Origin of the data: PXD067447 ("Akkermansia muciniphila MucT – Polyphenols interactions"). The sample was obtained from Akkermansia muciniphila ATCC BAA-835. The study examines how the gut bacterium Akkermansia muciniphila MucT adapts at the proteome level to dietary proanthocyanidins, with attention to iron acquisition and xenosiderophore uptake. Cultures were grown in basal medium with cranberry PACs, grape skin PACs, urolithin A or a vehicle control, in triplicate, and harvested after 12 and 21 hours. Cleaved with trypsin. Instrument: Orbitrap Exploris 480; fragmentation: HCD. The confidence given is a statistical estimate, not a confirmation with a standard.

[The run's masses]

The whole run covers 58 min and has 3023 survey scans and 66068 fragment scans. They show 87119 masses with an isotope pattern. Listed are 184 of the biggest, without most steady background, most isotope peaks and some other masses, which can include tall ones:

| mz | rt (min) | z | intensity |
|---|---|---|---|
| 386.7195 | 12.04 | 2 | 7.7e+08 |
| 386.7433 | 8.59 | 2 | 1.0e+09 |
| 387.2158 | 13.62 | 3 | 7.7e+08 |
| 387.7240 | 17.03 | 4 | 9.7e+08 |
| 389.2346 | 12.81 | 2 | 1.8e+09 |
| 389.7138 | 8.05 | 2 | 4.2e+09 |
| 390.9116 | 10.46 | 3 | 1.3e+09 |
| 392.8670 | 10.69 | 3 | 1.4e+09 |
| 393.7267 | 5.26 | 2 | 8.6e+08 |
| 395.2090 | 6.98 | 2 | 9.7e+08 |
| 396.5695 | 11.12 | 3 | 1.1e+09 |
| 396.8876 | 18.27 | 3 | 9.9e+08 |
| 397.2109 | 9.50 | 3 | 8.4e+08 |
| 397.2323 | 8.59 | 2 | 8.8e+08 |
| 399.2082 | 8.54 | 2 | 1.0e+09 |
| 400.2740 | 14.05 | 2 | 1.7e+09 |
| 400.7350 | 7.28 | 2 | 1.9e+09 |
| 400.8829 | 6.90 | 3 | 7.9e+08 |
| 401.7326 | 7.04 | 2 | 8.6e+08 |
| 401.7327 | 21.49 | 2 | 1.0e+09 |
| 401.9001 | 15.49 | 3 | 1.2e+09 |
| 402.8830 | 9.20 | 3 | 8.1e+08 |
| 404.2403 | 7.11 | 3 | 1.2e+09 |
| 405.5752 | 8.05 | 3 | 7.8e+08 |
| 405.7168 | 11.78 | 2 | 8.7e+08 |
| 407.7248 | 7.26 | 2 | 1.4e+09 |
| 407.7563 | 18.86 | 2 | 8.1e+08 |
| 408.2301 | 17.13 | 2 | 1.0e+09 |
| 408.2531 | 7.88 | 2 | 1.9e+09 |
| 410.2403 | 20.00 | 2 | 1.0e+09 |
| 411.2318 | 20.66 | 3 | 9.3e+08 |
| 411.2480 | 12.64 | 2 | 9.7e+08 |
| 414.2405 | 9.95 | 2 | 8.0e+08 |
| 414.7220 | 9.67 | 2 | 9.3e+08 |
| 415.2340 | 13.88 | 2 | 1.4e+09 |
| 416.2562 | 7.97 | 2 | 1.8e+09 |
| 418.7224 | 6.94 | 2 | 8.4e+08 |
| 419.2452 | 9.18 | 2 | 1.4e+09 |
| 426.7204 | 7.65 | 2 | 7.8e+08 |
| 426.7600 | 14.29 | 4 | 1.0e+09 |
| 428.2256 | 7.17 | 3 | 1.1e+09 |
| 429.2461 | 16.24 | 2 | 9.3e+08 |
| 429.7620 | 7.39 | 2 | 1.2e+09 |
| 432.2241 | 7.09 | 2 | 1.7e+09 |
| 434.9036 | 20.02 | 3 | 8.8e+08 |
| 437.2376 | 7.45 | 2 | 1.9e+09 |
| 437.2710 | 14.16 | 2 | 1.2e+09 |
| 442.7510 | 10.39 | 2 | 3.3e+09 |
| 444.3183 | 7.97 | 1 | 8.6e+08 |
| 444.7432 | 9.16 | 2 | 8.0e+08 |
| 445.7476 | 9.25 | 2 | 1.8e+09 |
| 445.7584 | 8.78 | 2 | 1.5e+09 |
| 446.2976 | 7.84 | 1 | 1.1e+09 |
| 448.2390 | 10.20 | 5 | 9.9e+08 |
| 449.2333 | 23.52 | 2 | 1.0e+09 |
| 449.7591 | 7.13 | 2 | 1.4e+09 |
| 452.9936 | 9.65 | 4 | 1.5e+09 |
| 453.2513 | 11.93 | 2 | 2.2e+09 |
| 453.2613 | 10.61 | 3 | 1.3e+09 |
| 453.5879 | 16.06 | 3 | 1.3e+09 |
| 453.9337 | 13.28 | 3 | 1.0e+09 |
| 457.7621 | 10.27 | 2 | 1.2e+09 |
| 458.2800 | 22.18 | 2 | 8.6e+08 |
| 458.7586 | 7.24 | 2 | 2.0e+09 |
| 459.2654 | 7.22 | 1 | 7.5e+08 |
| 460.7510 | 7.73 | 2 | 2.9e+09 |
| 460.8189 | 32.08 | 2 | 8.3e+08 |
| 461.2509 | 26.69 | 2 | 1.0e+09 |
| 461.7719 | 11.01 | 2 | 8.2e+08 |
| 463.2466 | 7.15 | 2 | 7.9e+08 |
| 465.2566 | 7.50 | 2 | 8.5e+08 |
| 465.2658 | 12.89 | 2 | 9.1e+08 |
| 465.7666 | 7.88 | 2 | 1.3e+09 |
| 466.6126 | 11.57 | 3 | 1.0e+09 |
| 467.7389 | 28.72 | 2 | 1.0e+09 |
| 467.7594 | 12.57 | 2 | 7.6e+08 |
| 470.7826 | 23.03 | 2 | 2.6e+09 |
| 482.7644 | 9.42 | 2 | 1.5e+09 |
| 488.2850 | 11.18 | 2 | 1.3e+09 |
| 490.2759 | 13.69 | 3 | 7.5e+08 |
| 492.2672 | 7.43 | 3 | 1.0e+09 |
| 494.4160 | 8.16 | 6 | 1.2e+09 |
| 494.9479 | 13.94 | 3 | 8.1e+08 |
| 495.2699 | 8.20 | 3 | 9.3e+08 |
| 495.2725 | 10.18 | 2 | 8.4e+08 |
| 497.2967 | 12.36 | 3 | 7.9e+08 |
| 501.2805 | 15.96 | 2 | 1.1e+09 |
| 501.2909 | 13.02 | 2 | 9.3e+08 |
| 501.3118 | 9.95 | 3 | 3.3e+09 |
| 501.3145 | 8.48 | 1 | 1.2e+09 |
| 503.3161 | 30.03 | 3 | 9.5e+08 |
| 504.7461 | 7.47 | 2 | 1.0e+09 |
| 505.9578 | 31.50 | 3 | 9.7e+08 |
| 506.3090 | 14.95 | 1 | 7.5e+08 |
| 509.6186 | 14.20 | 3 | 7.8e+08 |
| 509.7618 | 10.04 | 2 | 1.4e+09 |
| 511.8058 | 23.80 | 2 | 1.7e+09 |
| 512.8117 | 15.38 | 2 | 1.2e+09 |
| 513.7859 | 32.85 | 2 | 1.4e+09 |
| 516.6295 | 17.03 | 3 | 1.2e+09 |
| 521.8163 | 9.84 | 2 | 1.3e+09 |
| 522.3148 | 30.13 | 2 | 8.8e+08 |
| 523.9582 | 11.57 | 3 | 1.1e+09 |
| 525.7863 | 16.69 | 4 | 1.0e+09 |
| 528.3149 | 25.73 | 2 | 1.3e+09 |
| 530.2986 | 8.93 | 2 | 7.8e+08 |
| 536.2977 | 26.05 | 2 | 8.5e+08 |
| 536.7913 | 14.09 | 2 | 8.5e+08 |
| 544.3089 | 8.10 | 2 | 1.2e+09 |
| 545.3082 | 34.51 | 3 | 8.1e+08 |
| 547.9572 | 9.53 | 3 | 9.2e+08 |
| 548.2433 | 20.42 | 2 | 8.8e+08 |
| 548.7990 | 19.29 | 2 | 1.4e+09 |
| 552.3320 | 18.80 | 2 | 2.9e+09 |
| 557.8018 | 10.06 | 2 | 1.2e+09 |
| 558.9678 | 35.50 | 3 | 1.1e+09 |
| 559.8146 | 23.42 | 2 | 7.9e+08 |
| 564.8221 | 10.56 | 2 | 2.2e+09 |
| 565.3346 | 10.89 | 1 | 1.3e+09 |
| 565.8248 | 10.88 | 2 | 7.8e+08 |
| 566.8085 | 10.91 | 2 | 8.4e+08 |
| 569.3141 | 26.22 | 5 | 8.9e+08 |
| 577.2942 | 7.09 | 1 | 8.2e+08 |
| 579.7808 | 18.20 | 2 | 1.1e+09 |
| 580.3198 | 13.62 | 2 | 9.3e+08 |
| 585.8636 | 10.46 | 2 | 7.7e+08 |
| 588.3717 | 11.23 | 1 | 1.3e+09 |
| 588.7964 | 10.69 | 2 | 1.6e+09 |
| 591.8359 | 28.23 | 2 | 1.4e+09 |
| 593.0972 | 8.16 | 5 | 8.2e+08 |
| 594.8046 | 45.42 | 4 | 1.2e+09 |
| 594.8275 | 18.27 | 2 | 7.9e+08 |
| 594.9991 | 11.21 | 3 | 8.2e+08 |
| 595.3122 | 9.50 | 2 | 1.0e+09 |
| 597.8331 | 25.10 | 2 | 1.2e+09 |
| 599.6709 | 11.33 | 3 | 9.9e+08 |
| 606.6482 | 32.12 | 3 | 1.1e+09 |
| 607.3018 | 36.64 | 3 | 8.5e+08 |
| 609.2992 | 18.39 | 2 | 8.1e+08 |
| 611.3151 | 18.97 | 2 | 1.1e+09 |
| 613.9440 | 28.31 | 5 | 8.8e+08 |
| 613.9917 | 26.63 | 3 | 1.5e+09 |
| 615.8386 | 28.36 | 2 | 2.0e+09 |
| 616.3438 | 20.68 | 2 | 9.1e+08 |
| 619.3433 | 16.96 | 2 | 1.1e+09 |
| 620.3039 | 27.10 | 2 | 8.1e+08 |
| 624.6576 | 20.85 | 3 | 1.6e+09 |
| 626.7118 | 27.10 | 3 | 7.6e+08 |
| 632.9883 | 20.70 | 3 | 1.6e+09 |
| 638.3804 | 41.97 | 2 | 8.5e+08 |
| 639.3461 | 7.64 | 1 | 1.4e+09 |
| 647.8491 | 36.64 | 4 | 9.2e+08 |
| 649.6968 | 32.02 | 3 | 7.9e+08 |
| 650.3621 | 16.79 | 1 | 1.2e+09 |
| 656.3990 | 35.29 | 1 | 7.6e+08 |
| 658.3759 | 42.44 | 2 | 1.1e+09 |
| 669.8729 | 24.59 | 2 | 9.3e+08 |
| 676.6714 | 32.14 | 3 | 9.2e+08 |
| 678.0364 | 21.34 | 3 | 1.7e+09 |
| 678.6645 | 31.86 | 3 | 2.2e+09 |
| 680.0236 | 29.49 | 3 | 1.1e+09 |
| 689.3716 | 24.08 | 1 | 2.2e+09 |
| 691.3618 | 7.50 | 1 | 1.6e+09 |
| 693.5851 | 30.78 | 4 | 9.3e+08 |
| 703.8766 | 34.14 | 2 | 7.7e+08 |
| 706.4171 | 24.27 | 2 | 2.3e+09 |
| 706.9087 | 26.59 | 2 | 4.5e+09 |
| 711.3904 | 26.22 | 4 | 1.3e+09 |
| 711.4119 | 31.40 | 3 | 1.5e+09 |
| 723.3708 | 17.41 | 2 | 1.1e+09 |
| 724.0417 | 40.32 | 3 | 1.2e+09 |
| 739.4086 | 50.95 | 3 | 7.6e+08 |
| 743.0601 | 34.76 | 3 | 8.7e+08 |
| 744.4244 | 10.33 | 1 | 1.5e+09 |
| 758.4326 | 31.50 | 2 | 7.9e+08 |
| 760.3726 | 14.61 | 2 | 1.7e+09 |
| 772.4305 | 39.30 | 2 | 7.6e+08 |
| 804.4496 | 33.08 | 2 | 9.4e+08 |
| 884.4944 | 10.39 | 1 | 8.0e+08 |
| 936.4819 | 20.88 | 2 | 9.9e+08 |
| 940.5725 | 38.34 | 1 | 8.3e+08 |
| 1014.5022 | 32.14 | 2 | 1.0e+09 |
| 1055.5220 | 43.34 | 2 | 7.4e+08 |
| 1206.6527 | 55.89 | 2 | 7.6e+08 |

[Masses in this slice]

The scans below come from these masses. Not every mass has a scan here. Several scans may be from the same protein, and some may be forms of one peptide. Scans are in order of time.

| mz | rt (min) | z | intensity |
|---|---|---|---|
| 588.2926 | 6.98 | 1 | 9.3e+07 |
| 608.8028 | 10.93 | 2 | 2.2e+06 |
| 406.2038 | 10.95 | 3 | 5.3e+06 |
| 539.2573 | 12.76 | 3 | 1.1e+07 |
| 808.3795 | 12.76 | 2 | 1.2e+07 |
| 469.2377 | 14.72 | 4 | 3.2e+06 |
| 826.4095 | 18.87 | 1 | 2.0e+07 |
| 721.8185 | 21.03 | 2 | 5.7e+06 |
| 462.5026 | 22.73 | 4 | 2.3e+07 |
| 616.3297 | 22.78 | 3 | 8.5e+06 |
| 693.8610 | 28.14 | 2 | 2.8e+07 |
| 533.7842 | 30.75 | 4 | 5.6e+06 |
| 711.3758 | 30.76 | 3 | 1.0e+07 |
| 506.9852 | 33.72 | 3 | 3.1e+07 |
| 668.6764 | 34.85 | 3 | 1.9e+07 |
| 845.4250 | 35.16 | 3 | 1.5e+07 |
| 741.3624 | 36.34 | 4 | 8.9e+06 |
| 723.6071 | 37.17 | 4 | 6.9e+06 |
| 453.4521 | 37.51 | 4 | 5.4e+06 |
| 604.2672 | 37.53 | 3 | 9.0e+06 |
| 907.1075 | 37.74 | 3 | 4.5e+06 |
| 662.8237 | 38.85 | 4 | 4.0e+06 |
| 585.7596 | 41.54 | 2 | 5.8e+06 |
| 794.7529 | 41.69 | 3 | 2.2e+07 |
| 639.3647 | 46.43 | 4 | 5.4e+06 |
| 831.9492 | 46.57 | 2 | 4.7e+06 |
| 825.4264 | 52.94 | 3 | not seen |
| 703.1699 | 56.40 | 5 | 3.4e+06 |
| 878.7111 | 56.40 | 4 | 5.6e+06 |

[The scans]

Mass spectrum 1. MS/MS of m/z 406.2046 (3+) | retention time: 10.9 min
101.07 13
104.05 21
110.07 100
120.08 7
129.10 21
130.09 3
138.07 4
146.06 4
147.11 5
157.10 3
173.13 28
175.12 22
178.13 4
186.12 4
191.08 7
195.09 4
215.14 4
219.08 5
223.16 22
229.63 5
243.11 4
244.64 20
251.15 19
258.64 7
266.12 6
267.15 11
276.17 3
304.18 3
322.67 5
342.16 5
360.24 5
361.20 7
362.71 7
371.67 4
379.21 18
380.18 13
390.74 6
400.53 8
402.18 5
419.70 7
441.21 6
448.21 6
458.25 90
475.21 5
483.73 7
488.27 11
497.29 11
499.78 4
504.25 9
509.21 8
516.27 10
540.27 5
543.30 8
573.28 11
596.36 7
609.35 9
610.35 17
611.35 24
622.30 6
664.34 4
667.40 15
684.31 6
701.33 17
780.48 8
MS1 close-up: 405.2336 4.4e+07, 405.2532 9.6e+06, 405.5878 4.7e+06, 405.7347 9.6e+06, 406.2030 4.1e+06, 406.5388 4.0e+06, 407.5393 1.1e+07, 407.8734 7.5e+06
Putative peptide: HLAGHQDPWR
Confidence in the match: 99%
From: 3'-5' exonuclease (Amuc_0573, B2UPD3)
Fragment annotation:
101.07 imm(Q)
110.07 imm(H)
175.12 y(1)
195.09 int GH
223.16 a(2)
229.63 y(3)++
251.15 b(2)
258.64 b(5)++
266.12 int HQ
304.18 b(3)-H2O
322.67 b(6)++
342.16 y(5)-H2O++
361.20 y(2)
371.67 b(7)-NH3++
379.21 b(4)
380.18 b(7)++
400.53 prec-NH3+++
419.70 y(6)++
448.21 y(7)++
458.25 y(3)
475.21 y(8)-NH3++
483.73 y(8)++
488.27 a(5)
516.27 b(5)
540.27 y(9)++
573.28 y(4)
684.31 y(5)-NH3
701.33 y(5)
Looks chimeric with: MSSMLAVHGKR (3+), giving b(2) 219.08, y(3) 360.24, y(4) 497.29, y(5) 596.36, y(6) 667.40, y(7) 780.48

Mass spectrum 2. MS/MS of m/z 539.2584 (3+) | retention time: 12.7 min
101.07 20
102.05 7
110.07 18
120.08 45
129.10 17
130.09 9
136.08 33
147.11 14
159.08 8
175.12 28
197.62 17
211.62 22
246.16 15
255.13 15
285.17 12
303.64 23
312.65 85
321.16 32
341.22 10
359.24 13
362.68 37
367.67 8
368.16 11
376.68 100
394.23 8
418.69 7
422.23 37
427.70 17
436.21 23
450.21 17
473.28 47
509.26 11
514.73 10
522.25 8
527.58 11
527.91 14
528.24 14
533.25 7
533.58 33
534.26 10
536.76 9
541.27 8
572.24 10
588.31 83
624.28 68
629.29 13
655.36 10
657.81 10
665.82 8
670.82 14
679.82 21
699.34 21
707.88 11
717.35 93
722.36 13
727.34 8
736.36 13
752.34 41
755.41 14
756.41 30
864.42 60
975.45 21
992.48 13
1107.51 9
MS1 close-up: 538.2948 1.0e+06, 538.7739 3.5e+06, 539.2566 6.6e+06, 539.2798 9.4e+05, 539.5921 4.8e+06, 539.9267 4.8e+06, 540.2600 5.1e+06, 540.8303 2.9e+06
Putative peptide: RQHSDQFEDNLAR
Confidence in the match: 99%
From: 3'-5' exonuclease (Amuc_0573, B2UPD3)
Fragment annotation:
101.07 imm(Q)
102.05 imm(E)
110.07 imm(H)
120.08 imm(F)
175.12 y(1)
211.62 b(3)++
246.16 y(2)
255.13 b(4)++
285.17 b(2)
303.64 b(5)-H2O++
312.65 b(5)++
359.24 y(3)
367.67 b(6)-H2O++
368.16 b(6)-NH3++
376.68 b(6)++
394.23 a(3)
422.23 b(3)
450.21 b(7)++
473.28 y(4)
509.26 b(4)
514.73 b(8)++
533.25 prec-H2O+++
533.58 prec-NH3+++
572.24 b(9)++
588.31 y(5)
624.28 b(5)
699.34 y(6)-H2O
717.35 y(6)
752.34 b(6)
864.42 y(7)
975.45 y(8)-NH3
992.48 y(8)
1107.51 y(9)

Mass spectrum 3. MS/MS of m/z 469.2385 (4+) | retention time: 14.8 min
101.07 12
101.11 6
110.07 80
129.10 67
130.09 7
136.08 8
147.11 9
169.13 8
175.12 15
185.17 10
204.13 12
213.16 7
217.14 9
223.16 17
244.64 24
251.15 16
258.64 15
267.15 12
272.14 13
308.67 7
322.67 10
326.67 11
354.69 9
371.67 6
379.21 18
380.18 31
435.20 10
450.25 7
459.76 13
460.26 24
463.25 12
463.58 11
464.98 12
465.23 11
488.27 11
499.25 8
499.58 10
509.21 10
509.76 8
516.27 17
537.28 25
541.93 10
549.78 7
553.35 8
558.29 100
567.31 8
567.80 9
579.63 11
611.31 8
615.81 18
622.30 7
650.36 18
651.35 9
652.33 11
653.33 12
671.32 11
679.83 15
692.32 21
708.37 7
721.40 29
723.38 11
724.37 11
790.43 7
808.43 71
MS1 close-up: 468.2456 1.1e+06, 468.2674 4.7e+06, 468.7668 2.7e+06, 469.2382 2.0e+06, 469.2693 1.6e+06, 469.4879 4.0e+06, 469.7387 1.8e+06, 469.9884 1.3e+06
Compared with scan 1, the neutral mass is about 657.33 Da heavier. The peaks in common include scan 1's b(2), b(4), b(5), b(5)++, b(6)++ and b(7)++. Shifted by that mass, divided by the ion's charge: scan 1's y(3)++ to 558.29 (y(9)++ here).
Putative peptide: HLAGHQDPWRIQGC[+71.0371]GK
Confidence in the match: 85%
From: 3'-5' exonuclease (Amuc_0573, B2UPD3)
Fragment annotation:
101.07 imm(Q)
101.11 imm(K)
110.07 imm(H)
129.10 y(1)-H2O
130.09 y(1)-NH3
147.11 y(1)
204.13 y(2)
223.16 a(2)
251.15 b(2)
258.64 b(5)++
322.67 b(6)++
371.67 b(7)-NH3++
379.21 b(4)
380.18 b(7)++
435.20 y(4)
464.98 prec-NH3++++
465.23 prec-NH3++++ M+1
488.27 a(5)
499.25 y(12)+++
499.58 b(13)+++
509.76 y(8)++
516.27 b(5)
541.93 y(14)+++
549.78 y(9)-NH3++
558.29 y(9)++
579.63 y(15)+++
615.81 y(10)++
671.32 y(11)-NH3++
679.83 y(11)++

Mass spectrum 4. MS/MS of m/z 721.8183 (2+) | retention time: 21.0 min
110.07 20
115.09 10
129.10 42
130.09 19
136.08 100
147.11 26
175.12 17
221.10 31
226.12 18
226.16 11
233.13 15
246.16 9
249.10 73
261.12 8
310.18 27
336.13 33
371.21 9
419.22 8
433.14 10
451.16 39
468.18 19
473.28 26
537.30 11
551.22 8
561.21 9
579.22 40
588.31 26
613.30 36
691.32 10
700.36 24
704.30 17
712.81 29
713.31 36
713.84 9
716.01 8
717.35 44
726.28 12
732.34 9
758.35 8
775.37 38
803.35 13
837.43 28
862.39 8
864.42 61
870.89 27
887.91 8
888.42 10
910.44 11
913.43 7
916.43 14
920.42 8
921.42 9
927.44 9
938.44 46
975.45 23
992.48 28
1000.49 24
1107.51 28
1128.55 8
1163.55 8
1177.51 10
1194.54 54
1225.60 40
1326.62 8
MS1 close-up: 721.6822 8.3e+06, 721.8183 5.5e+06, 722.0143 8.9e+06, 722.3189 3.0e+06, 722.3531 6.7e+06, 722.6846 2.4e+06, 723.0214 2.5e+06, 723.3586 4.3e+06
Against scan 2, this peptide measures about 173.13 Da lighter. Recurring here: that scan's y(1), y(2), y(4), y(5), y(6), y(7), y(8) and y(9). Moved by the same mass: that scan's b(3) to 249.10 (b(2) here), b(4) to 336.13 (b(3) here), b(5) to 451.16 (b(4) here), b(6) to 579.22 (b(5) here).
Putative peptide: [-17.0265]-QHSDQFEDNLAR
Confidence in the match: 99%
From: 3'-5' exonuclease (Amuc_0573, B2UPD3)
Fragment annotation:
110.07 imm(H)
175.12 y(1)
221.10 a(2)
246.16 y(2)
249.10 b(2)
336.13 b(3)
433.14 b(4)-H2O
451.16 b(4)
468.18 int HSDQ
473.28 y(4)
551.22 a(5)
561.21 b(5)-H2O
579.22 b(5)
588.31 y(5)
712.81 prec-H2O++
713.31 prec-NH3++
717.35 y(6)
726.28 b(6)
864.42 y(7)
975.45 y(8)-NH3
992.48 y(8)
1107.51 y(9)
1177.51 y(10)-NH3
1194.54 y(10)
Looks chimeric with: KPYTGNGGYPQYHYNIYK (3+), giving y(1) 147.11, b(2) 226.16, y(2) 310.18, y(4) 537.30, y(5) 700.36, b(8) 775.37, y(6) 837.43, b(9) 938.44, y(7) 1000.49, y(8) 1128.55, b(11) 1163.55, y(9) 1225.60, b(12) 1326.62

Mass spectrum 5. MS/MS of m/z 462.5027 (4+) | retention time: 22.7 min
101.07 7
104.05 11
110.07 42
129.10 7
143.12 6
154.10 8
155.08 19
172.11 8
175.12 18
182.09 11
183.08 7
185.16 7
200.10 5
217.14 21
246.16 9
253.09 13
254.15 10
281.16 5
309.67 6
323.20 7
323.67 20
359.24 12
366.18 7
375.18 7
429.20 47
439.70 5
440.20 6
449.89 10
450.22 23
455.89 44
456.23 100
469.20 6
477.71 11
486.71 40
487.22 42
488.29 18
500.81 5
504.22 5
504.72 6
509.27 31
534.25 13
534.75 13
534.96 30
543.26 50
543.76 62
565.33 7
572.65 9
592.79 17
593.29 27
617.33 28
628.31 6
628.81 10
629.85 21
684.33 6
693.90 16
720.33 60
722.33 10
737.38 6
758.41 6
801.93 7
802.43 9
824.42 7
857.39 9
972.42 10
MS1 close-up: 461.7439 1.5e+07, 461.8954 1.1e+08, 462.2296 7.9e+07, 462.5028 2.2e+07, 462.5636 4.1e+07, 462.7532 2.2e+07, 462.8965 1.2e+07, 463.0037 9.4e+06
Putative peptide: MISEKEELLEWRKR
Confidence in the match: 99%
From: 3'-5' exonuclease (Amuc_0573, B2UPD3)
Fragment annotation:
104.05 imm(M)
175.12 y(1)
217.14 a(2)
323.20 y(4)++
500.81 y(7)++
534.96 y(12)+++
565.33 y(8)++
572.65 y(13)+++
592.79 b(10)-H2O++
593.29 b(10)-NH3++
629.85 y(9)++
693.90 y(10)++
758.41 y(11)++
801.93 y(12)++
802.43 y(12)++ M+1
Looks chimeric with: QAVLDHCEELAR (3+), giving b(2) 200.10, y(2) 246.16, y(3) 359.24, y(4) 488.29, y(5) 617.33, y(6) 720.33, y(7) 857.39, y(8) 972.42

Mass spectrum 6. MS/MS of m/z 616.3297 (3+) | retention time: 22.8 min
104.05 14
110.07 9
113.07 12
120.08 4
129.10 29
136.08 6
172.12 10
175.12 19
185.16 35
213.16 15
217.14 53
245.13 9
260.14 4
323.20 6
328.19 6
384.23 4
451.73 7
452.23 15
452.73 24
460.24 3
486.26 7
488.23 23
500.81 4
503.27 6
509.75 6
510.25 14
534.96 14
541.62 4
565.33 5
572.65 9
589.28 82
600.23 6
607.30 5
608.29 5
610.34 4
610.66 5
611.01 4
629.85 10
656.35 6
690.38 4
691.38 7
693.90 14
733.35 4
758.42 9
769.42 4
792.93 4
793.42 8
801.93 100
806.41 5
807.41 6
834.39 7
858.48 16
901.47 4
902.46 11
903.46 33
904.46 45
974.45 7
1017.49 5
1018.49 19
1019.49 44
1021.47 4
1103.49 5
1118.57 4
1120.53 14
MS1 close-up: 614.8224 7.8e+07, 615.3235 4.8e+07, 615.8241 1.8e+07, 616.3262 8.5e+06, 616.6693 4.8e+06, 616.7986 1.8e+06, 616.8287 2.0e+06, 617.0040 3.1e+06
The same neutral mass as scan 5, in a different charge state and at about the same time. The peaks in common include that scan's y(7)++, y(8)++, y(9)++, y(10)++, y(11)++, y(12)++, y(12)+++ and y(13)+++.
Putative peptide: MISEKEELLEWRKR
Confidence in the match: 90%
From: 3'-5' exonuclease (Amuc_0573, B2UPD3)
Fragment annotation:
104.05 imm(M)
175.12 y(1)
217.14 a(2)
245.13 b(2)
323.20 y(4)++
500.81 y(7)++
534.96 y(12)+++
565.33 y(8)++
572.65 y(13)+++
610.66 prec-NH3+++
629.85 y(9)++
693.90 y(10)++
758.42 y(11)++
792.93 y(12)-H2O++
793.42 y(12)-NH3++
801.93 y(12)++
858.48 y(13)++

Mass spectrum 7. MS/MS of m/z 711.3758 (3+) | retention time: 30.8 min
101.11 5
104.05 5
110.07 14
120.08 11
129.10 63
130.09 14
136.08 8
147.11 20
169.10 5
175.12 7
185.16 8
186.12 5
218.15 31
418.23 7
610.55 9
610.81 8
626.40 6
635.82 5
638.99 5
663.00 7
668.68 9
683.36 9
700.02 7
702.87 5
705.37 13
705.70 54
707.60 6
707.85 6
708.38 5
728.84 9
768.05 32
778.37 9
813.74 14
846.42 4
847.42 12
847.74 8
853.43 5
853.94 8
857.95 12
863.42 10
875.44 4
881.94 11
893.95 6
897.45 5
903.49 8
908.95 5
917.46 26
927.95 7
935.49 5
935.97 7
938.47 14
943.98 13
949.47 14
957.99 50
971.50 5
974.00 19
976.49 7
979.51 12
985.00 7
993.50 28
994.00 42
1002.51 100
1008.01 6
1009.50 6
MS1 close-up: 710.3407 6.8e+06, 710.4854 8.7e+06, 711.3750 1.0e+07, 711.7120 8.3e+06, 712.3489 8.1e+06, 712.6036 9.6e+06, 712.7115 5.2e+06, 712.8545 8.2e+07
Putative peptide: KGLAALREMWTWRDAEAK
Confidence in the match: 99%
From: 3'-5' exonuclease (Amuc_0573, B2UPD3)
Fragment annotation:
101.11 a(1)
104.05 imm(M)
129.10 y(1)-H2O
130.09 y(1)-NH3
147.11 y(1)
169.10 b(2)-NH3
186.12 b(2)
218.15 y(2)
418.23 y(4)
668.68 y(17)+++
705.37 prec-H2O+++
705.70 prec-NH3+++
846.42 y(13)++
857.95 b(14)++
875.44 y(7)
881.94 y(14)++
908.95 y(15)-NH3++
917.46 y(15)++
949.47 b(16)-NH3++
957.99 b(16)++
974.00 y(16)++
976.49 y(8)
985.00 b(17)-NH3++
993.50 b(17)++
994.00 y(17)-NH3++
1002.51 y(17)++

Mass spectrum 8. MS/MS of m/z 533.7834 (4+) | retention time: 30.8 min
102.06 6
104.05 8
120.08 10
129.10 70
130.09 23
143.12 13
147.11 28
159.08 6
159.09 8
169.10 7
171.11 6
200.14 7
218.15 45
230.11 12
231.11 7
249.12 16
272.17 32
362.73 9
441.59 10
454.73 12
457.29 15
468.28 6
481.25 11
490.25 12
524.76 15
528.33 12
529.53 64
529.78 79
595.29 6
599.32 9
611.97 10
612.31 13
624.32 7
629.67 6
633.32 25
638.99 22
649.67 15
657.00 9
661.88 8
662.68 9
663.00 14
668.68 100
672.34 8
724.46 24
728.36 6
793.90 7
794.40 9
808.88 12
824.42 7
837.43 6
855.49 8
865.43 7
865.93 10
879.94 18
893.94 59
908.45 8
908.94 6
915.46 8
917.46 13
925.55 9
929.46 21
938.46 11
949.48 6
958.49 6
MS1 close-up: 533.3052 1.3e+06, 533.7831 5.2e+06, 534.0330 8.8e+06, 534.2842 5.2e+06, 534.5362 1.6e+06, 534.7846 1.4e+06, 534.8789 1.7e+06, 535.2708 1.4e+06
Same neutral mass as scan 7, in a different charge state and at about the same time. Recurring here: scan 7's y(1), y(2), y(15)++ and y(17)+++.
Putative peptide: KGLAALREMWTWRDAEAK
Confidence in the match: 90%
From: 3'-5' exonuclease (Amuc_0573, B2UPD3)
Fragment annotation:
102.06 imm(E)
104.05 imm(M)
129.10 y(1)-H2O
130.09 y(1)-NH3
147.11 y(1)
159.09 imm(W)
169.10 b(2)-NH3
200.14 y(2)-H2O
218.15 y(2)
529.53 prec-NH3++++
529.78 prec-NH3++++ M+1
611.97 y(15)+++
612.31 y(15)+++ M+1
638.99 b(16)+++
649.67 y(16)+++
662.68 b(17)+++
668.68 y(17)+++
908.45 y(15)-H2O++
908.94 y(15)-NH3++
917.46 y(15)++
949.48 b(16)-NH3++
958.49 y(8)-H2O

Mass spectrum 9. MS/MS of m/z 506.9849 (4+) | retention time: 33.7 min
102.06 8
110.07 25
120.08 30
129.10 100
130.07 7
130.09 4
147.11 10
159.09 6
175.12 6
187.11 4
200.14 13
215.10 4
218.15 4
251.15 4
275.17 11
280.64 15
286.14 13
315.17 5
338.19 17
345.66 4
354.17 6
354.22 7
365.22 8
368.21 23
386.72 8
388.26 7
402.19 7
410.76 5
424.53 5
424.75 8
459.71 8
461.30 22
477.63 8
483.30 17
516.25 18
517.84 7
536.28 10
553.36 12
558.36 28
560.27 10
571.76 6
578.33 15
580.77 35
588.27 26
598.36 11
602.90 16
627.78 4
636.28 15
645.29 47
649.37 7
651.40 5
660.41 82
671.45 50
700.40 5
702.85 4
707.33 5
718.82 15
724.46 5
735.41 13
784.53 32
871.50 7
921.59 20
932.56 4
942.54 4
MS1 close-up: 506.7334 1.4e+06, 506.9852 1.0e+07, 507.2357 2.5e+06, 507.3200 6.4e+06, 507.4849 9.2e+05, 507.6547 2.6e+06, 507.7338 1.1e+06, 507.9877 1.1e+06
Putative peptide: GRMGWFEEICRHSMER as its M+1 isotope
Confidence in the match: 90%
From: 3'-5' exonuclease (Amuc_0573, B2UPD3)
Fragment annotation:
102.06 imm(E)
110.07 imm(H)
120.08 imm(F)
159.09 imm(W)
175.12 y(1)
402.19 b(4)
459.71 y(7)++
516.25 y(8)++
560.27 a(5)
571.76 y(9)-H2O++
580.77 y(9)++
588.27 b(5)
636.28 y(10)-H2O++
645.29 y(10)++
718.82 y(11)++

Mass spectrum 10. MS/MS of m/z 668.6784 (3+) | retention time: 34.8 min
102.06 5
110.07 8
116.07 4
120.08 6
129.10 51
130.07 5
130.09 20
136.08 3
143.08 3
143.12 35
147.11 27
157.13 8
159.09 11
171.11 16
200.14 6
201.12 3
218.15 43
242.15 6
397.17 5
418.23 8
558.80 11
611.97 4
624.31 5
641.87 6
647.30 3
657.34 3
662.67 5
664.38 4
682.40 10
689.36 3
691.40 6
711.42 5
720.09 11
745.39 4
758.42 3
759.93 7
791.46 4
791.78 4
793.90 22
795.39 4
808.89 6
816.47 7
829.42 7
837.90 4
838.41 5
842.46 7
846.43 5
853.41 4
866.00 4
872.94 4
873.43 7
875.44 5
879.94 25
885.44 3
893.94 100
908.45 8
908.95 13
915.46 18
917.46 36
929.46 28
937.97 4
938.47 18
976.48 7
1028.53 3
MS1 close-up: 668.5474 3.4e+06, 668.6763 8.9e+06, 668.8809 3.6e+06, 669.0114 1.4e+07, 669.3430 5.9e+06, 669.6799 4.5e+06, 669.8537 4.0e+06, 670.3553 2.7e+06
Relative to scan 8, this peptide measures about 128.09 Da lighter. The peaks in common include scan 8's y(1), y(2), y(15)++ and y(15)+++.
Putative peptide: GLAALREMWTWRDAEAK
Confidence in the match: 99%
From: 3'-5' exonuclease (Amuc_0573, B2UPD3)
Fragment annotation:
102.06 imm(E)
129.10 y(1)-H2O
130.09 y(1)-NH3
143.08 int AA
143.12 a(2)
147.11 y(1)
159.09 imm(W)
171.11 b(2)
200.14 y(2)-H2O
201.12 y(2)-NH3
218.15 y(2)
242.15 b(3)
418.23 y(4)
611.97 y(15)+++
647.30 y(10)++
662.67 prec-H2O+++
689.36 y(6)
711.42 b(7)
793.90 b(13)++
829.42 b(14)++
837.90 y(13)-NH3++
838.41 y(13)-NH3++ M+1
842.46 b(8)
846.43 y(13)++
872.94 y(14)-H2O++
873.43 y(14)-NH3++
875.44 y(7)
893.94 b(15)++
908.45 y(15)-H2O++
908.95 y(15)-NH3++
917.46 y(15)++
929.46 b(16)++
976.48 y(8)
1028.53 b(9)

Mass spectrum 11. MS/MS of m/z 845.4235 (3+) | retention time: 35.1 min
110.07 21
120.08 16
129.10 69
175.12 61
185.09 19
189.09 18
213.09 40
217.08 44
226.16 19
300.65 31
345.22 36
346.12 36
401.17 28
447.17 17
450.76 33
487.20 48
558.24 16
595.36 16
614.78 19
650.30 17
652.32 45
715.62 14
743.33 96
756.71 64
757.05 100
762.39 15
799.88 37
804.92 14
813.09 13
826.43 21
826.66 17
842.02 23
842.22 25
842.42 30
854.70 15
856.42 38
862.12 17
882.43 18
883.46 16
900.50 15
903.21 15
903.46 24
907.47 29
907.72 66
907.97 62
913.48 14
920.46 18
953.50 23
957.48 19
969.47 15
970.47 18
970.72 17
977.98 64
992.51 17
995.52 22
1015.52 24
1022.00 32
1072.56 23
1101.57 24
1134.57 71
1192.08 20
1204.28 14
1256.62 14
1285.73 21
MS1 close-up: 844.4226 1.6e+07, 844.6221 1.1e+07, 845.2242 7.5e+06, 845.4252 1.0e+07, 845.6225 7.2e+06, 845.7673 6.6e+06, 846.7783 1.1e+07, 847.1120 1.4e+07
Putative peptide: no reliable match

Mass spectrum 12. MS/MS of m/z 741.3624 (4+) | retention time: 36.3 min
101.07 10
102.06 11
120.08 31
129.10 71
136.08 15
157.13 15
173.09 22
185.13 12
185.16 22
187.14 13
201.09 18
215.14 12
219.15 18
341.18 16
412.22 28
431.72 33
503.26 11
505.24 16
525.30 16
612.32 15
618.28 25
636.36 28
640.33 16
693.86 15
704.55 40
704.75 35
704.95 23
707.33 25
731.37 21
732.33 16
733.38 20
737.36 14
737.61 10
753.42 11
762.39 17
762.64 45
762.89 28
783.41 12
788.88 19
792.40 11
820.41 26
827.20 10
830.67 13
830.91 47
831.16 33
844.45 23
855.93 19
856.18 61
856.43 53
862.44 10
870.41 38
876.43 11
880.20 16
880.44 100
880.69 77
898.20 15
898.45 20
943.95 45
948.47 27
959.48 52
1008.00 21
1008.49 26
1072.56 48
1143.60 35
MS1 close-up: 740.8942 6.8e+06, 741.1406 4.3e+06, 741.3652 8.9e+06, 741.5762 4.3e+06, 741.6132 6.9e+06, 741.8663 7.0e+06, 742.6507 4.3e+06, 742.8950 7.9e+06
Putative peptide: SRFMNALQKFYLLDEEDYPC[+71.0371]RPR
Confidence in the match: 35%
From: 3'-5' exonuclease (Amuc_0573, B2UPD3), if the peptide is right
Fragment annotation:
101.07 imm(Q)
102.06 imm(E)
120.08 imm(F)
136.08 imm(Y)
431.72 y(6)++
612.32 b(10)++
618.28 y(9)++
693.86 b(11)++
707.33 b(6)
732.33 y(11)++
788.88 y(12)++
820.41 b(7)
855.93 b(14)-NH3++
862.44 y(6)
870.41 y(13)++
943.95 y(14)++
948.47 b(8)
1008.00 y(15)++

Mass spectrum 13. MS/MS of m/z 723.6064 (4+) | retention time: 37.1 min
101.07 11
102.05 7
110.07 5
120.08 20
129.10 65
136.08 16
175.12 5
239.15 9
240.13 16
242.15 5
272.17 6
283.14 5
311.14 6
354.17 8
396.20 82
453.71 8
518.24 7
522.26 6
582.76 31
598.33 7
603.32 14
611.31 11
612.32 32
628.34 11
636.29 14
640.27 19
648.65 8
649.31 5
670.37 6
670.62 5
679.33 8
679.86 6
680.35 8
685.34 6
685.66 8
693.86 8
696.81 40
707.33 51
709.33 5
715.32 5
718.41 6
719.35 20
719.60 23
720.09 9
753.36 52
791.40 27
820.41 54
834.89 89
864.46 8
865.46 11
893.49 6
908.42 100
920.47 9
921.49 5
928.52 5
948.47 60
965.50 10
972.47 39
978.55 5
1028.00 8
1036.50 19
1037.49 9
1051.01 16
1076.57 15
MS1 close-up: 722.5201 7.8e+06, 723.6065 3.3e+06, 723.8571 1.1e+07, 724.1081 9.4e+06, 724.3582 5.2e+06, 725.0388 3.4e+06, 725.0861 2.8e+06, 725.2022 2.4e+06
Putative peptide: SRFMNALQKFYLLDEEDYPCRPR
Confidence in the match: 99%
From: 3'-5' exonuclease (Amuc_0573, B2UPD3)
Fragment annotation:
101.07 imm(Q)
102.05 imm(E)
120.08 imm(F)
136.08 imm(Y)
175.12 y(1)
242.15 int LQ
272.17 y(2)
283.14 int FY-CO
311.14 int FY
354.17 b(6)++
396.20 y(6)++
453.71 y(7)++
518.24 y(8)++
582.76 y(9)++
603.32 b(10)-H2O++
611.31 y(5)-NH3
612.32 b(10)++
628.34 y(5)
636.29 b(5)
640.27 y(10)++
648.65 y(15)+++
679.33 a(6)
685.34 b(11)-NH3++
693.86 b(11)++
696.81 y(11)++
707.33 b(6)
719.35 prec-NH3++++
719.60 prec-NH3++++ M+1
753.36 y(12)++
791.40 y(6)
820.41 b(7)
834.89 y(13)++
864.46 b(14)++
908.42 y(14)++
920.47 a(8)
948.47 b(8)
972.47 y(15)++
1036.50 y(16)++
1051.01 b(17)++
1076.57 b(9)

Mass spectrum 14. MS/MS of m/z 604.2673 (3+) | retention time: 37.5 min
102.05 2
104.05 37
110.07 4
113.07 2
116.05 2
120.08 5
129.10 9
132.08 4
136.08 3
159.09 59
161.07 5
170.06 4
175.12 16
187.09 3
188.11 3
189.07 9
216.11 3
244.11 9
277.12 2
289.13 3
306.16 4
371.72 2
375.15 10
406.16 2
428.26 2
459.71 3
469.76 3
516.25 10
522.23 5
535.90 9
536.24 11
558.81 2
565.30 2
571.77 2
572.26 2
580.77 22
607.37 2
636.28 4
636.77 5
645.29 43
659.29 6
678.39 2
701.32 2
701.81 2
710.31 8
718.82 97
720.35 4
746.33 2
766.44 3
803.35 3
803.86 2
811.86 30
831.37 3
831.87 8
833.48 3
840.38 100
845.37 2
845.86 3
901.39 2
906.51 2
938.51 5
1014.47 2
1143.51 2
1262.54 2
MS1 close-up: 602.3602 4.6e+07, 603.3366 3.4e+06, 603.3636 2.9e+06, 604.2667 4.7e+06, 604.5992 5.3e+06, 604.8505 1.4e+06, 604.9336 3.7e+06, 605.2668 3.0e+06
Putative peptide: MGWFEEICRHSMER
Confidence in the match: 98%
From: 3'-5' exonuclease (Amuc_0573, B2UPD3)
Fragment annotation:
102.05 imm(E)
104.05 imm(M)
110.07 imm(H)
120.08 imm(F)
159.09 imm(W)
161.07 a(2)
175.12 y(1)
189.07 b(2)
216.11 int GW-CO
244.11 int GW
277.12 int FE
375.15 b(3)
406.16 int FEE
459.71 y(7)++
516.25 y(8)++
522.23 y(4)
571.77 y(9)-H2O++
572.26 y(9)-H2O++ M+1
580.77 y(9)++
636.28 b(10)-H2O++
636.77 b(10)-NH3++
645.29 b(10)++
659.29 y(5)
710.31 y(11)-NH3++
718.82 y(11)++
803.35 y(12)-NH3++
811.86 y(12)++
831.37 y(13)-H2O++
831.87 y(13)-NH3++
840.38 y(13)++
1014.47 y(8)-NH3
1143.51 y(9)-NH3

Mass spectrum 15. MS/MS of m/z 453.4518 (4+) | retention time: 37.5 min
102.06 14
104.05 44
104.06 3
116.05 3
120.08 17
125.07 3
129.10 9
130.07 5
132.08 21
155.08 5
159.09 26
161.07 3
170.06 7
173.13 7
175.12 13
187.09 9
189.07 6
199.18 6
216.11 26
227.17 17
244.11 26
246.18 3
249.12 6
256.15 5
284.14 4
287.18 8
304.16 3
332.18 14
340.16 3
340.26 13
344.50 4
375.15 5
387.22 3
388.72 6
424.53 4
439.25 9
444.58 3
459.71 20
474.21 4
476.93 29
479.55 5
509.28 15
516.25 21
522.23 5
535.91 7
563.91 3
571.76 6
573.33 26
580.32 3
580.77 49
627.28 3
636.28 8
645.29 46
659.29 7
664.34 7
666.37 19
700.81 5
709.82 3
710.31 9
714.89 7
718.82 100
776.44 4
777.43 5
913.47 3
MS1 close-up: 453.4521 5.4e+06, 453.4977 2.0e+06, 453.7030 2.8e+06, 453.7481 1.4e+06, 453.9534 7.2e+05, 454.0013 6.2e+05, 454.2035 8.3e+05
Same neutral mass as scan 14, in a different charge state and at about the same time. Shared peaks include that scan's b(10)++, y(1), y(4), y(5), y(7)++, y(8)++, y(9)++ and y(11)++.
Putative peptide: MGWFEEICRHSMER
Confidence in the match: 99%
From: 3'-5' exonuclease (Amuc_0573, B2UPD3)
Fragment annotation:
102.06 imm(E)
104.05 imm(M)
120.08 imm(F)
159.09 imm(W)
161.07 a(2)
175.12 y(1)
189.07 b(2)
216.11 int GW-CO
244.11 int GW
304.16 y(2)
344.50 y(8)+++
375.15 b(3)
459.71 y(7)++
479.55 y(11)+++
516.25 y(8)++
522.23 y(4)
571.76 y(9)-H2O++
580.77 y(9)++
636.28 b(10)-H2O++
645.29 b(10)++
659.29 y(5)
709.82 y(11)-H2O++
710.31 y(11)-NH3++
718.82 y(11)++

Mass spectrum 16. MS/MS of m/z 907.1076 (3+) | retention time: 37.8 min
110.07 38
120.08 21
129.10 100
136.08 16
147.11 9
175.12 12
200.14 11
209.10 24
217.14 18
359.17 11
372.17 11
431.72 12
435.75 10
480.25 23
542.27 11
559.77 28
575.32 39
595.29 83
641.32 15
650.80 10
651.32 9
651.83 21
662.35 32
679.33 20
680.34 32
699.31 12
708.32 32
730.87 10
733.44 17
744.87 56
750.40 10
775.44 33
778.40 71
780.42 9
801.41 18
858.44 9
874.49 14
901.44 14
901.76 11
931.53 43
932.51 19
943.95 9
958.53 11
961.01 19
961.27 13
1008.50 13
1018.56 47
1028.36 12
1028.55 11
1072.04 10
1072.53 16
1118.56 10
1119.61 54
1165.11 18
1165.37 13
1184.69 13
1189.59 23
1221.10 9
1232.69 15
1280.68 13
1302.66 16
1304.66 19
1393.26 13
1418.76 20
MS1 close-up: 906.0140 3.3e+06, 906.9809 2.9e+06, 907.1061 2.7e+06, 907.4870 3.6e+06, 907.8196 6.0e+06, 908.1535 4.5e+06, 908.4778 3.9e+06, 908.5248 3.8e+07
Putative peptide: FMNALQKFYLLDEEDYPC[+71.0371]RPR
Confidence in the match: 35%
From: 3'-5' exonuclease (Amuc_0573, B2UPD3), if the peptide is right
Fragment annotation:
120.08 imm(F)
136.08 imm(Y)
175.12 y(1)
431.72 y(6)++
901.44 prec-NH3+++
943.95 y(14)++
1221.10 y(19)++

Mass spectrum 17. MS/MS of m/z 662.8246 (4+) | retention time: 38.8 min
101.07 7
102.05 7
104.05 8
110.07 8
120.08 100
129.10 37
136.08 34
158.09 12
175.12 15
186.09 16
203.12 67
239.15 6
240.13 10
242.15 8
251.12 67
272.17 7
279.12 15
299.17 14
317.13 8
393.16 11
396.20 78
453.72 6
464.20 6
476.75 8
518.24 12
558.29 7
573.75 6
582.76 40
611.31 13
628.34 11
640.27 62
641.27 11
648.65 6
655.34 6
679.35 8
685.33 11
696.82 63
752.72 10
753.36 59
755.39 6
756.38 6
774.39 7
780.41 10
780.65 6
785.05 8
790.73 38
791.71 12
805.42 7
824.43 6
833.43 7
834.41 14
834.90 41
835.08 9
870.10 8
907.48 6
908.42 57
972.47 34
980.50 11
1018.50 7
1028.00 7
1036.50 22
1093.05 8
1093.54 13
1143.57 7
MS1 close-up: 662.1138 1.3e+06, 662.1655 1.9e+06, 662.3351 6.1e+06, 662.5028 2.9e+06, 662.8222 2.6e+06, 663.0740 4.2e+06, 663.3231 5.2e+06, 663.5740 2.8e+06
Compared with scan 13, this peptide measures about 243.13 Da lighter. Shared peaks include scan 13's y(10)++, y(11)++, y(12)++, y(13)++, y(14)++, y(15)++, y(15)+++ and y(16)++. Moved by the same mass: scan 13's b(5) to 393.16 (b(3) here), b(6) to 464.20 (b(4) here), b(9) to 833.43 (b(7) here).
Putative peptide: FMNALQKFYLLDEEDYPCRPR
Confidence in the match: 99%
From: 3'-5' exonuclease (Amuc_0573, B2UPD3)
Fragment annotation:
101.07 imm(Q)
102.05 imm(E)
104.05 imm(M)
120.08 imm(F)
136.08 imm(Y)
158.09 y(1)-NH3
175.12 y(1)
186.09 int NA
242.15 int LQ
251.12 a(2)
272.17 y(2)
279.12 b(2)
299.17 int NAL
317.13 int MNA
393.16 b(3)
396.20 y(6)++
453.72 y(7)++
464.20 b(4)
518.24 y(8)++
573.75 y(9)-H2O++
582.76 y(9)++
611.31 y(5)-NH3
628.34 y(5)
640.27 y(10)++
648.65 y(15)+++
696.82 y(11)++
752.72 y(18)+++
753.36 y(12)++
790.73 y(19)+++
833.43 b(7)
834.41 y(20)+++
834.90 y(13)++
908.42 y(14)++
972.47 y(15)++
980.50 b(8)
1028.00 y(16)-NH3++
1036.50 y(16)++
1093.05 y(17)++
1143.57 b(9)

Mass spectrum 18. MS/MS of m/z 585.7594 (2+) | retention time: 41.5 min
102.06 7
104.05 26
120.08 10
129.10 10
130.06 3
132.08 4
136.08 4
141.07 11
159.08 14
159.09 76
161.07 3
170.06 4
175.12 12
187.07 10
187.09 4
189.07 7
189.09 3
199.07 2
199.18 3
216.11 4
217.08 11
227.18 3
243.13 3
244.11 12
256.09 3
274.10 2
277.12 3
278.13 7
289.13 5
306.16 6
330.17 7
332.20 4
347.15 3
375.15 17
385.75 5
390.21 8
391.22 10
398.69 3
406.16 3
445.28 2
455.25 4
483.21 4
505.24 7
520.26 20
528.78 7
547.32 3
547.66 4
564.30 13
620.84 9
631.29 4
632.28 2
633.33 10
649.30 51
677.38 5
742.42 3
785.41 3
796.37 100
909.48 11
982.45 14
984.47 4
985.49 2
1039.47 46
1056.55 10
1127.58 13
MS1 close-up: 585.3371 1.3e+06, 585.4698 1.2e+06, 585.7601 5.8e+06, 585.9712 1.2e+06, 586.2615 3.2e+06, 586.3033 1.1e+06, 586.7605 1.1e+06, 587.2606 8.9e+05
Relative to scan 15, this peptide measures about 640.27 Da lighter. The peaks in common include scan 15's b(2), b(3) and y(1).
Putative peptide: MGWFEEICR
Confidence in the match: 99%
From: 3'-5' exonuclease (Amuc_0573, B2UPD3)
Fragment annotation:
102.06 imm(E)
104.05 imm(M)
120.08 imm(F)
159.09 imm(W)
161.07 a(2)
175.12 y(1)
189.07 b(2)
216.11 int GW-CO
243.13 int EI
244.11 int GW
277.12 int FE
278.13 y(2)
347.15 a(3)
375.15 b(3)
391.22 y(3)
406.16 int FEE
483.21 y(7)-NH3++
520.26 y(4)
631.29 y(5)-H2O
632.28 y(5)-NH3
649.30 y(5)
796.37 y(6)
982.45 y(7)
1039.47 y(8)

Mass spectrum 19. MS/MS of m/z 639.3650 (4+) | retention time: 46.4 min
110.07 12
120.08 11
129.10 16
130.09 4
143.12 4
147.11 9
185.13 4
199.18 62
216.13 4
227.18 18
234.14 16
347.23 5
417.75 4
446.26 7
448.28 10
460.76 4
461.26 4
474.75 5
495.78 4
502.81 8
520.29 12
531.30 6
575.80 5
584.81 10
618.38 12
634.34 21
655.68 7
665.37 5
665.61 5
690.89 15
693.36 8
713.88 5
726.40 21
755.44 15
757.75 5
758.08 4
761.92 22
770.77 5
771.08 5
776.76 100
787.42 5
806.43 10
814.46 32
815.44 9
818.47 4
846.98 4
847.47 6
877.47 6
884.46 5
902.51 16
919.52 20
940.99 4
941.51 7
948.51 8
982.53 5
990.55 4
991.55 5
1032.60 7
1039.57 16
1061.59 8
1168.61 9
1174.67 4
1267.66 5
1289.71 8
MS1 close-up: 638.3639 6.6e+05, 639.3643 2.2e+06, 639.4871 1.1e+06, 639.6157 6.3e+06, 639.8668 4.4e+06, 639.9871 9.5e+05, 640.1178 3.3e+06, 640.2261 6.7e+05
Putative peptide: LLGFRQFGLAALVEHFHGITLSK
Confidence in the match: 99%
From: 3'-5' exonuclease (Amuc_0573, B2UPD3)
Fragment annotation:
110.07 imm(H)
120.08 imm(F)
129.10 y(1)-H2O
130.09 y(1)-NH3
147.11 y(1)
185.13 int LA
199.18 a(2)
216.13 y(2)-H2O
227.18 b(2)
234.14 y(2)
347.23 y(3)
448.28 y(4)
520.29 y(9)++
575.80 y(10)-H2O++
584.81 y(10)++
618.38 y(6)
634.34 y(11)++
690.89 y(12)++
726.40 y(13)++
755.44 y(7)
757.75 y(20)+++
761.92 y(14)++
776.76 y(21)+++
814.46 y(22)+++
818.47 y(15)++
846.98 y(16)++
847.47 y(16)++ M+1
902.51 y(8)
919.52 b(8)
1032.60 b(9)
1039.57 y(9)
1168.61 y(10)
1174.67 b(11)

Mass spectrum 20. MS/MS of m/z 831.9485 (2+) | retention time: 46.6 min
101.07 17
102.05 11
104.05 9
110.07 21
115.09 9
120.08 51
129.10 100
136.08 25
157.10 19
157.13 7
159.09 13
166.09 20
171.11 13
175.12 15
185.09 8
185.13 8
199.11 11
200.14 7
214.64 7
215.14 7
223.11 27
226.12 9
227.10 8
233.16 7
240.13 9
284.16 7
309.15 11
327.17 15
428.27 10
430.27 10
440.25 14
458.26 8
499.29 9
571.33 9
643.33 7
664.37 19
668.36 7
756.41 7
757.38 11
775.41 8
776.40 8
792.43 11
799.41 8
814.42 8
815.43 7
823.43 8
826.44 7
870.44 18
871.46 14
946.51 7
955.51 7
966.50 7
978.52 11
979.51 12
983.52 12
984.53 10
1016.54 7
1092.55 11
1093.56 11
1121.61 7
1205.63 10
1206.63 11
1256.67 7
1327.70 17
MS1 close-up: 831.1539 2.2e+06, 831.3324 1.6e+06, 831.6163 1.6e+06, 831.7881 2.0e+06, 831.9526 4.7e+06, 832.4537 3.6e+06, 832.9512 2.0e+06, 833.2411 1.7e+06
Putative peptide: GVSTLLNWQKEALGF
Confidence in the match: 99%
From: 3'-5' exonuclease (Amuc_0573, B2UPD3)
Fragment annotation:
101.07 imm(Q)
102.05 imm(E)
120.08 imm(F)
129.10 a(2)
157.10 b(2)
157.13 int AL-CO
159.09 imm(W)
166.09 y(1)
171.11 int LG
185.13 int AL
215.14 int TL
223.11 y(2)
226.12 b(3)-H2O
327.17 b(4)-H2O
430.27 a(5)
440.25 b(5)-H2O
458.26 b(5)
664.37 y(6)
668.36 b(7)-NH3
792.43 y(7)
823.43 prec-NH3++
871.46 b(8)
1092.55 y(9)
1205.63 y(10)
1206.63 y(10) M+1
1256.67 b(11)
1327.70 b(12)

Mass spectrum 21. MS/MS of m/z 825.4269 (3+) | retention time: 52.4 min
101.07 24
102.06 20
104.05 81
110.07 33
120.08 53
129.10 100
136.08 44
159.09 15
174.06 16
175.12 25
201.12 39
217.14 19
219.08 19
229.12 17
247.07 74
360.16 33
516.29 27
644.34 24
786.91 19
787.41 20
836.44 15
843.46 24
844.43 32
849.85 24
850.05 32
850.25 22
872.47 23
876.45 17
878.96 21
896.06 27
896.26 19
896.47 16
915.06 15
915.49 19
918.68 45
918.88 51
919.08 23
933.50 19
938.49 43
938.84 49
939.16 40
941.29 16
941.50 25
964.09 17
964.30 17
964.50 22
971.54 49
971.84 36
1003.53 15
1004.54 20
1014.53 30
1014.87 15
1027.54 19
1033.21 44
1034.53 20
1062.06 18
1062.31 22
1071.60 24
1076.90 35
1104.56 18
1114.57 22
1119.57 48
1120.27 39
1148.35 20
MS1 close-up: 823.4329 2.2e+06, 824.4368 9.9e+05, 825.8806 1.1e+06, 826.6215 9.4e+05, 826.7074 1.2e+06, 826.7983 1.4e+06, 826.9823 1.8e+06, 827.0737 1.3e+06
Putative peptide: no confident match

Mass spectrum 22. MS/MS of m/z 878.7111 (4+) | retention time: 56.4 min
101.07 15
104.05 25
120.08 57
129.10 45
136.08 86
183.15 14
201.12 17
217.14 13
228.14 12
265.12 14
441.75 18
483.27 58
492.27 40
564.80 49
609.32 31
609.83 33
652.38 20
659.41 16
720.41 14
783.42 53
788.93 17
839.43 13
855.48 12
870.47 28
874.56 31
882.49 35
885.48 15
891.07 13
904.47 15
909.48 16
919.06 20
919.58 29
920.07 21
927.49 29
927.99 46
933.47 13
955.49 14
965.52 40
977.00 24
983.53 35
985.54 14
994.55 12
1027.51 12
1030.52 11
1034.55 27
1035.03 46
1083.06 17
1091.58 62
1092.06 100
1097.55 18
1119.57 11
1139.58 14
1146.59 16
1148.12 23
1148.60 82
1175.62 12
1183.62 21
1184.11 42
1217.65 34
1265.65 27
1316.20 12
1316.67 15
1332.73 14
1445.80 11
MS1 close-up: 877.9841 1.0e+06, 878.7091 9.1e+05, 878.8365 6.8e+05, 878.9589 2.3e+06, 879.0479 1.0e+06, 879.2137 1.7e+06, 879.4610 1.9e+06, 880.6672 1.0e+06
Putative peptide: RPLSPTMVTYALNDVNYMLDMADKLTAALRK
Confidence in the match: 90%
From: 3'-5' exonuclease (Amuc_0573, B2UPD3)
Fragment annotation:
104.05 imm(M)
129.10 y(1)-H2O
136.08 imm(Y)
201.12 int LS
228.14 int LN
265.12 int TY
441.75 b(8)++
483.27 b(9)-H2O++
492.27 b(9)++
564.80 b(10)-H2O++
609.32 b(11)++
609.83 b(11)++ M+1
652.38 b(6)
659.41 y(6)
783.42 b(7)
788.93 y(14)++
870.47 y(15)++
882.49 b(8)
927.49 y(16)++
927.99 y(16)++ M+1
965.52 b(9)-H2O
977.00 y(17)++
983.53 b(9)
1034.55 y(18)++
1083.06 y(19)-NH3++
1139.58 y(20)-NH3++
1146.59 b(10)
1183.62 y(21)++
1217.65 b(11)
1332.73 y(12)
1445.80 y(13)

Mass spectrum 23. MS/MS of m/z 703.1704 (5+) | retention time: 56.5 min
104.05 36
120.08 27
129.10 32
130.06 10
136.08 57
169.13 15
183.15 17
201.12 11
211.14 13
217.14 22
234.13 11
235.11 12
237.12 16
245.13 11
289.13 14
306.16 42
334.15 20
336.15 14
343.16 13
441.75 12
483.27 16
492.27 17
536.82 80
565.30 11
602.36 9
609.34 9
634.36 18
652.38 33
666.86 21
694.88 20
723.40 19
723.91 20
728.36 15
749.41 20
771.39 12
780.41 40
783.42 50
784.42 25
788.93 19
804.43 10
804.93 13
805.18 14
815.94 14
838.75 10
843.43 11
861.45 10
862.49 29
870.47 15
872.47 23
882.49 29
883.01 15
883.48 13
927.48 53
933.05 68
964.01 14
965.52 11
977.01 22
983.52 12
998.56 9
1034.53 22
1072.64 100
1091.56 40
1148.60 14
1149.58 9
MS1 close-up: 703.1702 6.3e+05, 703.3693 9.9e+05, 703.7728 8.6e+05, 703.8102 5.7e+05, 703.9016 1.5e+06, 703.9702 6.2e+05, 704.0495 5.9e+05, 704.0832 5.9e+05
The same neutral mass as scan 22, at another charge and at about the same time. Shared peaks include scan 22's b(8)++, b(9), b(9)++, y(14)++, y(15)++, y(16)++, y(17)++ and y(18)++.
Putative peptide: RPLSPTMVTYALNDVNYMLDMADKLTAALRK
Confidence in the match: 90%
From: 3'-5' exonuclease (Amuc_0573, B2UPD3)
Fragment annotation:
104.05 imm(M)
129.10 y(1)-H2O
136.08 imm(Y)
336.15 int TYA
343.16 int LND
441.75 b(8)++
483.27 b(9)-H2O++
492.27 b(9)++
565.30 b(10)-NH3++
634.36 b(6)-H2O
652.38 b(6)
666.86 y(12)++
723.40 y(13)++
771.39 b(14)-H2O++
780.41 y(14)-NH3++
783.42 b(7)
788.93 y(14)++
861.45 y(15)-H2O++
870.47 y(15)++
882.49 b(8)
927.48 y(16)++
965.52 b(9)-H2O
977.01 y(17)++
983.52 b(9)
1034.53 y(18)++
1091.56 y(19)++

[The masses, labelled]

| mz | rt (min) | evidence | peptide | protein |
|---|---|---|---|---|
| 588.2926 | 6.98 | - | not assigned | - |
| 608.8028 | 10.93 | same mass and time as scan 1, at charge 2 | HLAGHQDPWR | 3'-5' exonuclease (B2UPD3) |
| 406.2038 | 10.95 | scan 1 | HLAGHQDPWR | 3'-5' exonuclease (B2UPD3) |
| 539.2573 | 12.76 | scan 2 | RQHSDQFEDNLAR | 3'-5' exonuclease (B2UPD3) |
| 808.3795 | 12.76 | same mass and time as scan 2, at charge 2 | RQHSDQFEDNLAR | 3'-5' exonuclease (B2UPD3) |
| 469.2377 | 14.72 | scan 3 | HLAGHQDPWRIQGC[+71.0371]GK | 3'-5' exonuclease (B2UPD3) |
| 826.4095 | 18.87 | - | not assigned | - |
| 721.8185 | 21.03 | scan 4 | [-17.0265]-QHSDQFEDNLAR | 3'-5' exonuclease (B2UPD3) |
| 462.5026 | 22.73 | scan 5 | MISEKEELLEWRKR | 3'-5' exonuclease (B2UPD3) |
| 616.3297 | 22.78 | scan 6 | MISEKEELLEWRKR | 3'-5' exonuclease (B2UPD3) |
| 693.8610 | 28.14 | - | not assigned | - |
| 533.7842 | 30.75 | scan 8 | KGLAALREMWTWRDAEAK | 3'-5' exonuclease (B2UPD3) |
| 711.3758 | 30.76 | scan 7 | KGLAALREMWTWRDAEAK | 3'-5' exonuclease (B2UPD3) |
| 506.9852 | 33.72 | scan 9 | GRMGWFEEICRHSMER as its M+1 isotope | 3'-5' exonuclease (B2UPD3) |
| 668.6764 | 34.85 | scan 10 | GLAALREMWTWRDAEAK | 3'-5' exonuclease (B2UPD3) |
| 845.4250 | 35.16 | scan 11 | not assigned | - |
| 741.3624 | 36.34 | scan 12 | SRFMNALQKFYLLDEEDYPC[+71.0371]RPR (only a guess) | 3'-5' exonuclease (B2UPD3), if the peptide is right |
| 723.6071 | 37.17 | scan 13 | SRFMNALQKFYLLDEEDYPCRPR | 3'-5' exonuclease (B2UPD3) |
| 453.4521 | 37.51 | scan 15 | MGWFEEICRHSMER | 3'-5' exonuclease (B2UPD3) |
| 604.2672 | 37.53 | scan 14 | MGWFEEICRHSMER | 3'-5' exonuclease (B2UPD3) |
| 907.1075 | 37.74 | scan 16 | FMNALQKFYLLDEEDYPC[+71.0371]RPR (only a guess) | 3'-5' exonuclease (B2UPD3), if the peptide is right |
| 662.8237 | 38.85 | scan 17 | FMNALQKFYLLDEEDYPCRPR | 3'-5' exonuclease (B2UPD3) |
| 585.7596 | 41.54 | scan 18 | MGWFEEICR | 3'-5' exonuclease (B2UPD3) |
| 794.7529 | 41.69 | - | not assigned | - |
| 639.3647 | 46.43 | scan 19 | LLGFRQFGLAALVEHFHGITLSK | 3'-5' exonuclease (B2UPD3) |
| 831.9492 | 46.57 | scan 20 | GVSTLLNWQKEALGF | 3'-5' exonuclease (B2UPD3) |
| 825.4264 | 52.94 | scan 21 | not assigned | - |
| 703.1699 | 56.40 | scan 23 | RPLSPTMVTYALNDVNYMLDMADKLTAALRK | 3'-5' exonuclease (B2UPD3) |
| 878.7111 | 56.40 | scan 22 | RPLSPTMVTYALNDVNYMLDMADKLTAALRK | 3'-5' exonuclease (B2UPD3) |

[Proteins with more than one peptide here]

- Scans 1, 2, 3, 4, 5, 6, 7, 8, 9, 10, 13, 14, 15, 17, 18, 19, 20, 22 and 23: 15 peptides of 3'-5' exonuclease (Amuc_0573, B2UPD3). These scans cover residues 1-14, 105-127, 137-167, 169-184, 189-204, 208-225, 265-287, 291-303 and 338-352 of its 352 residues. Scans 12 and 16 may belong here too.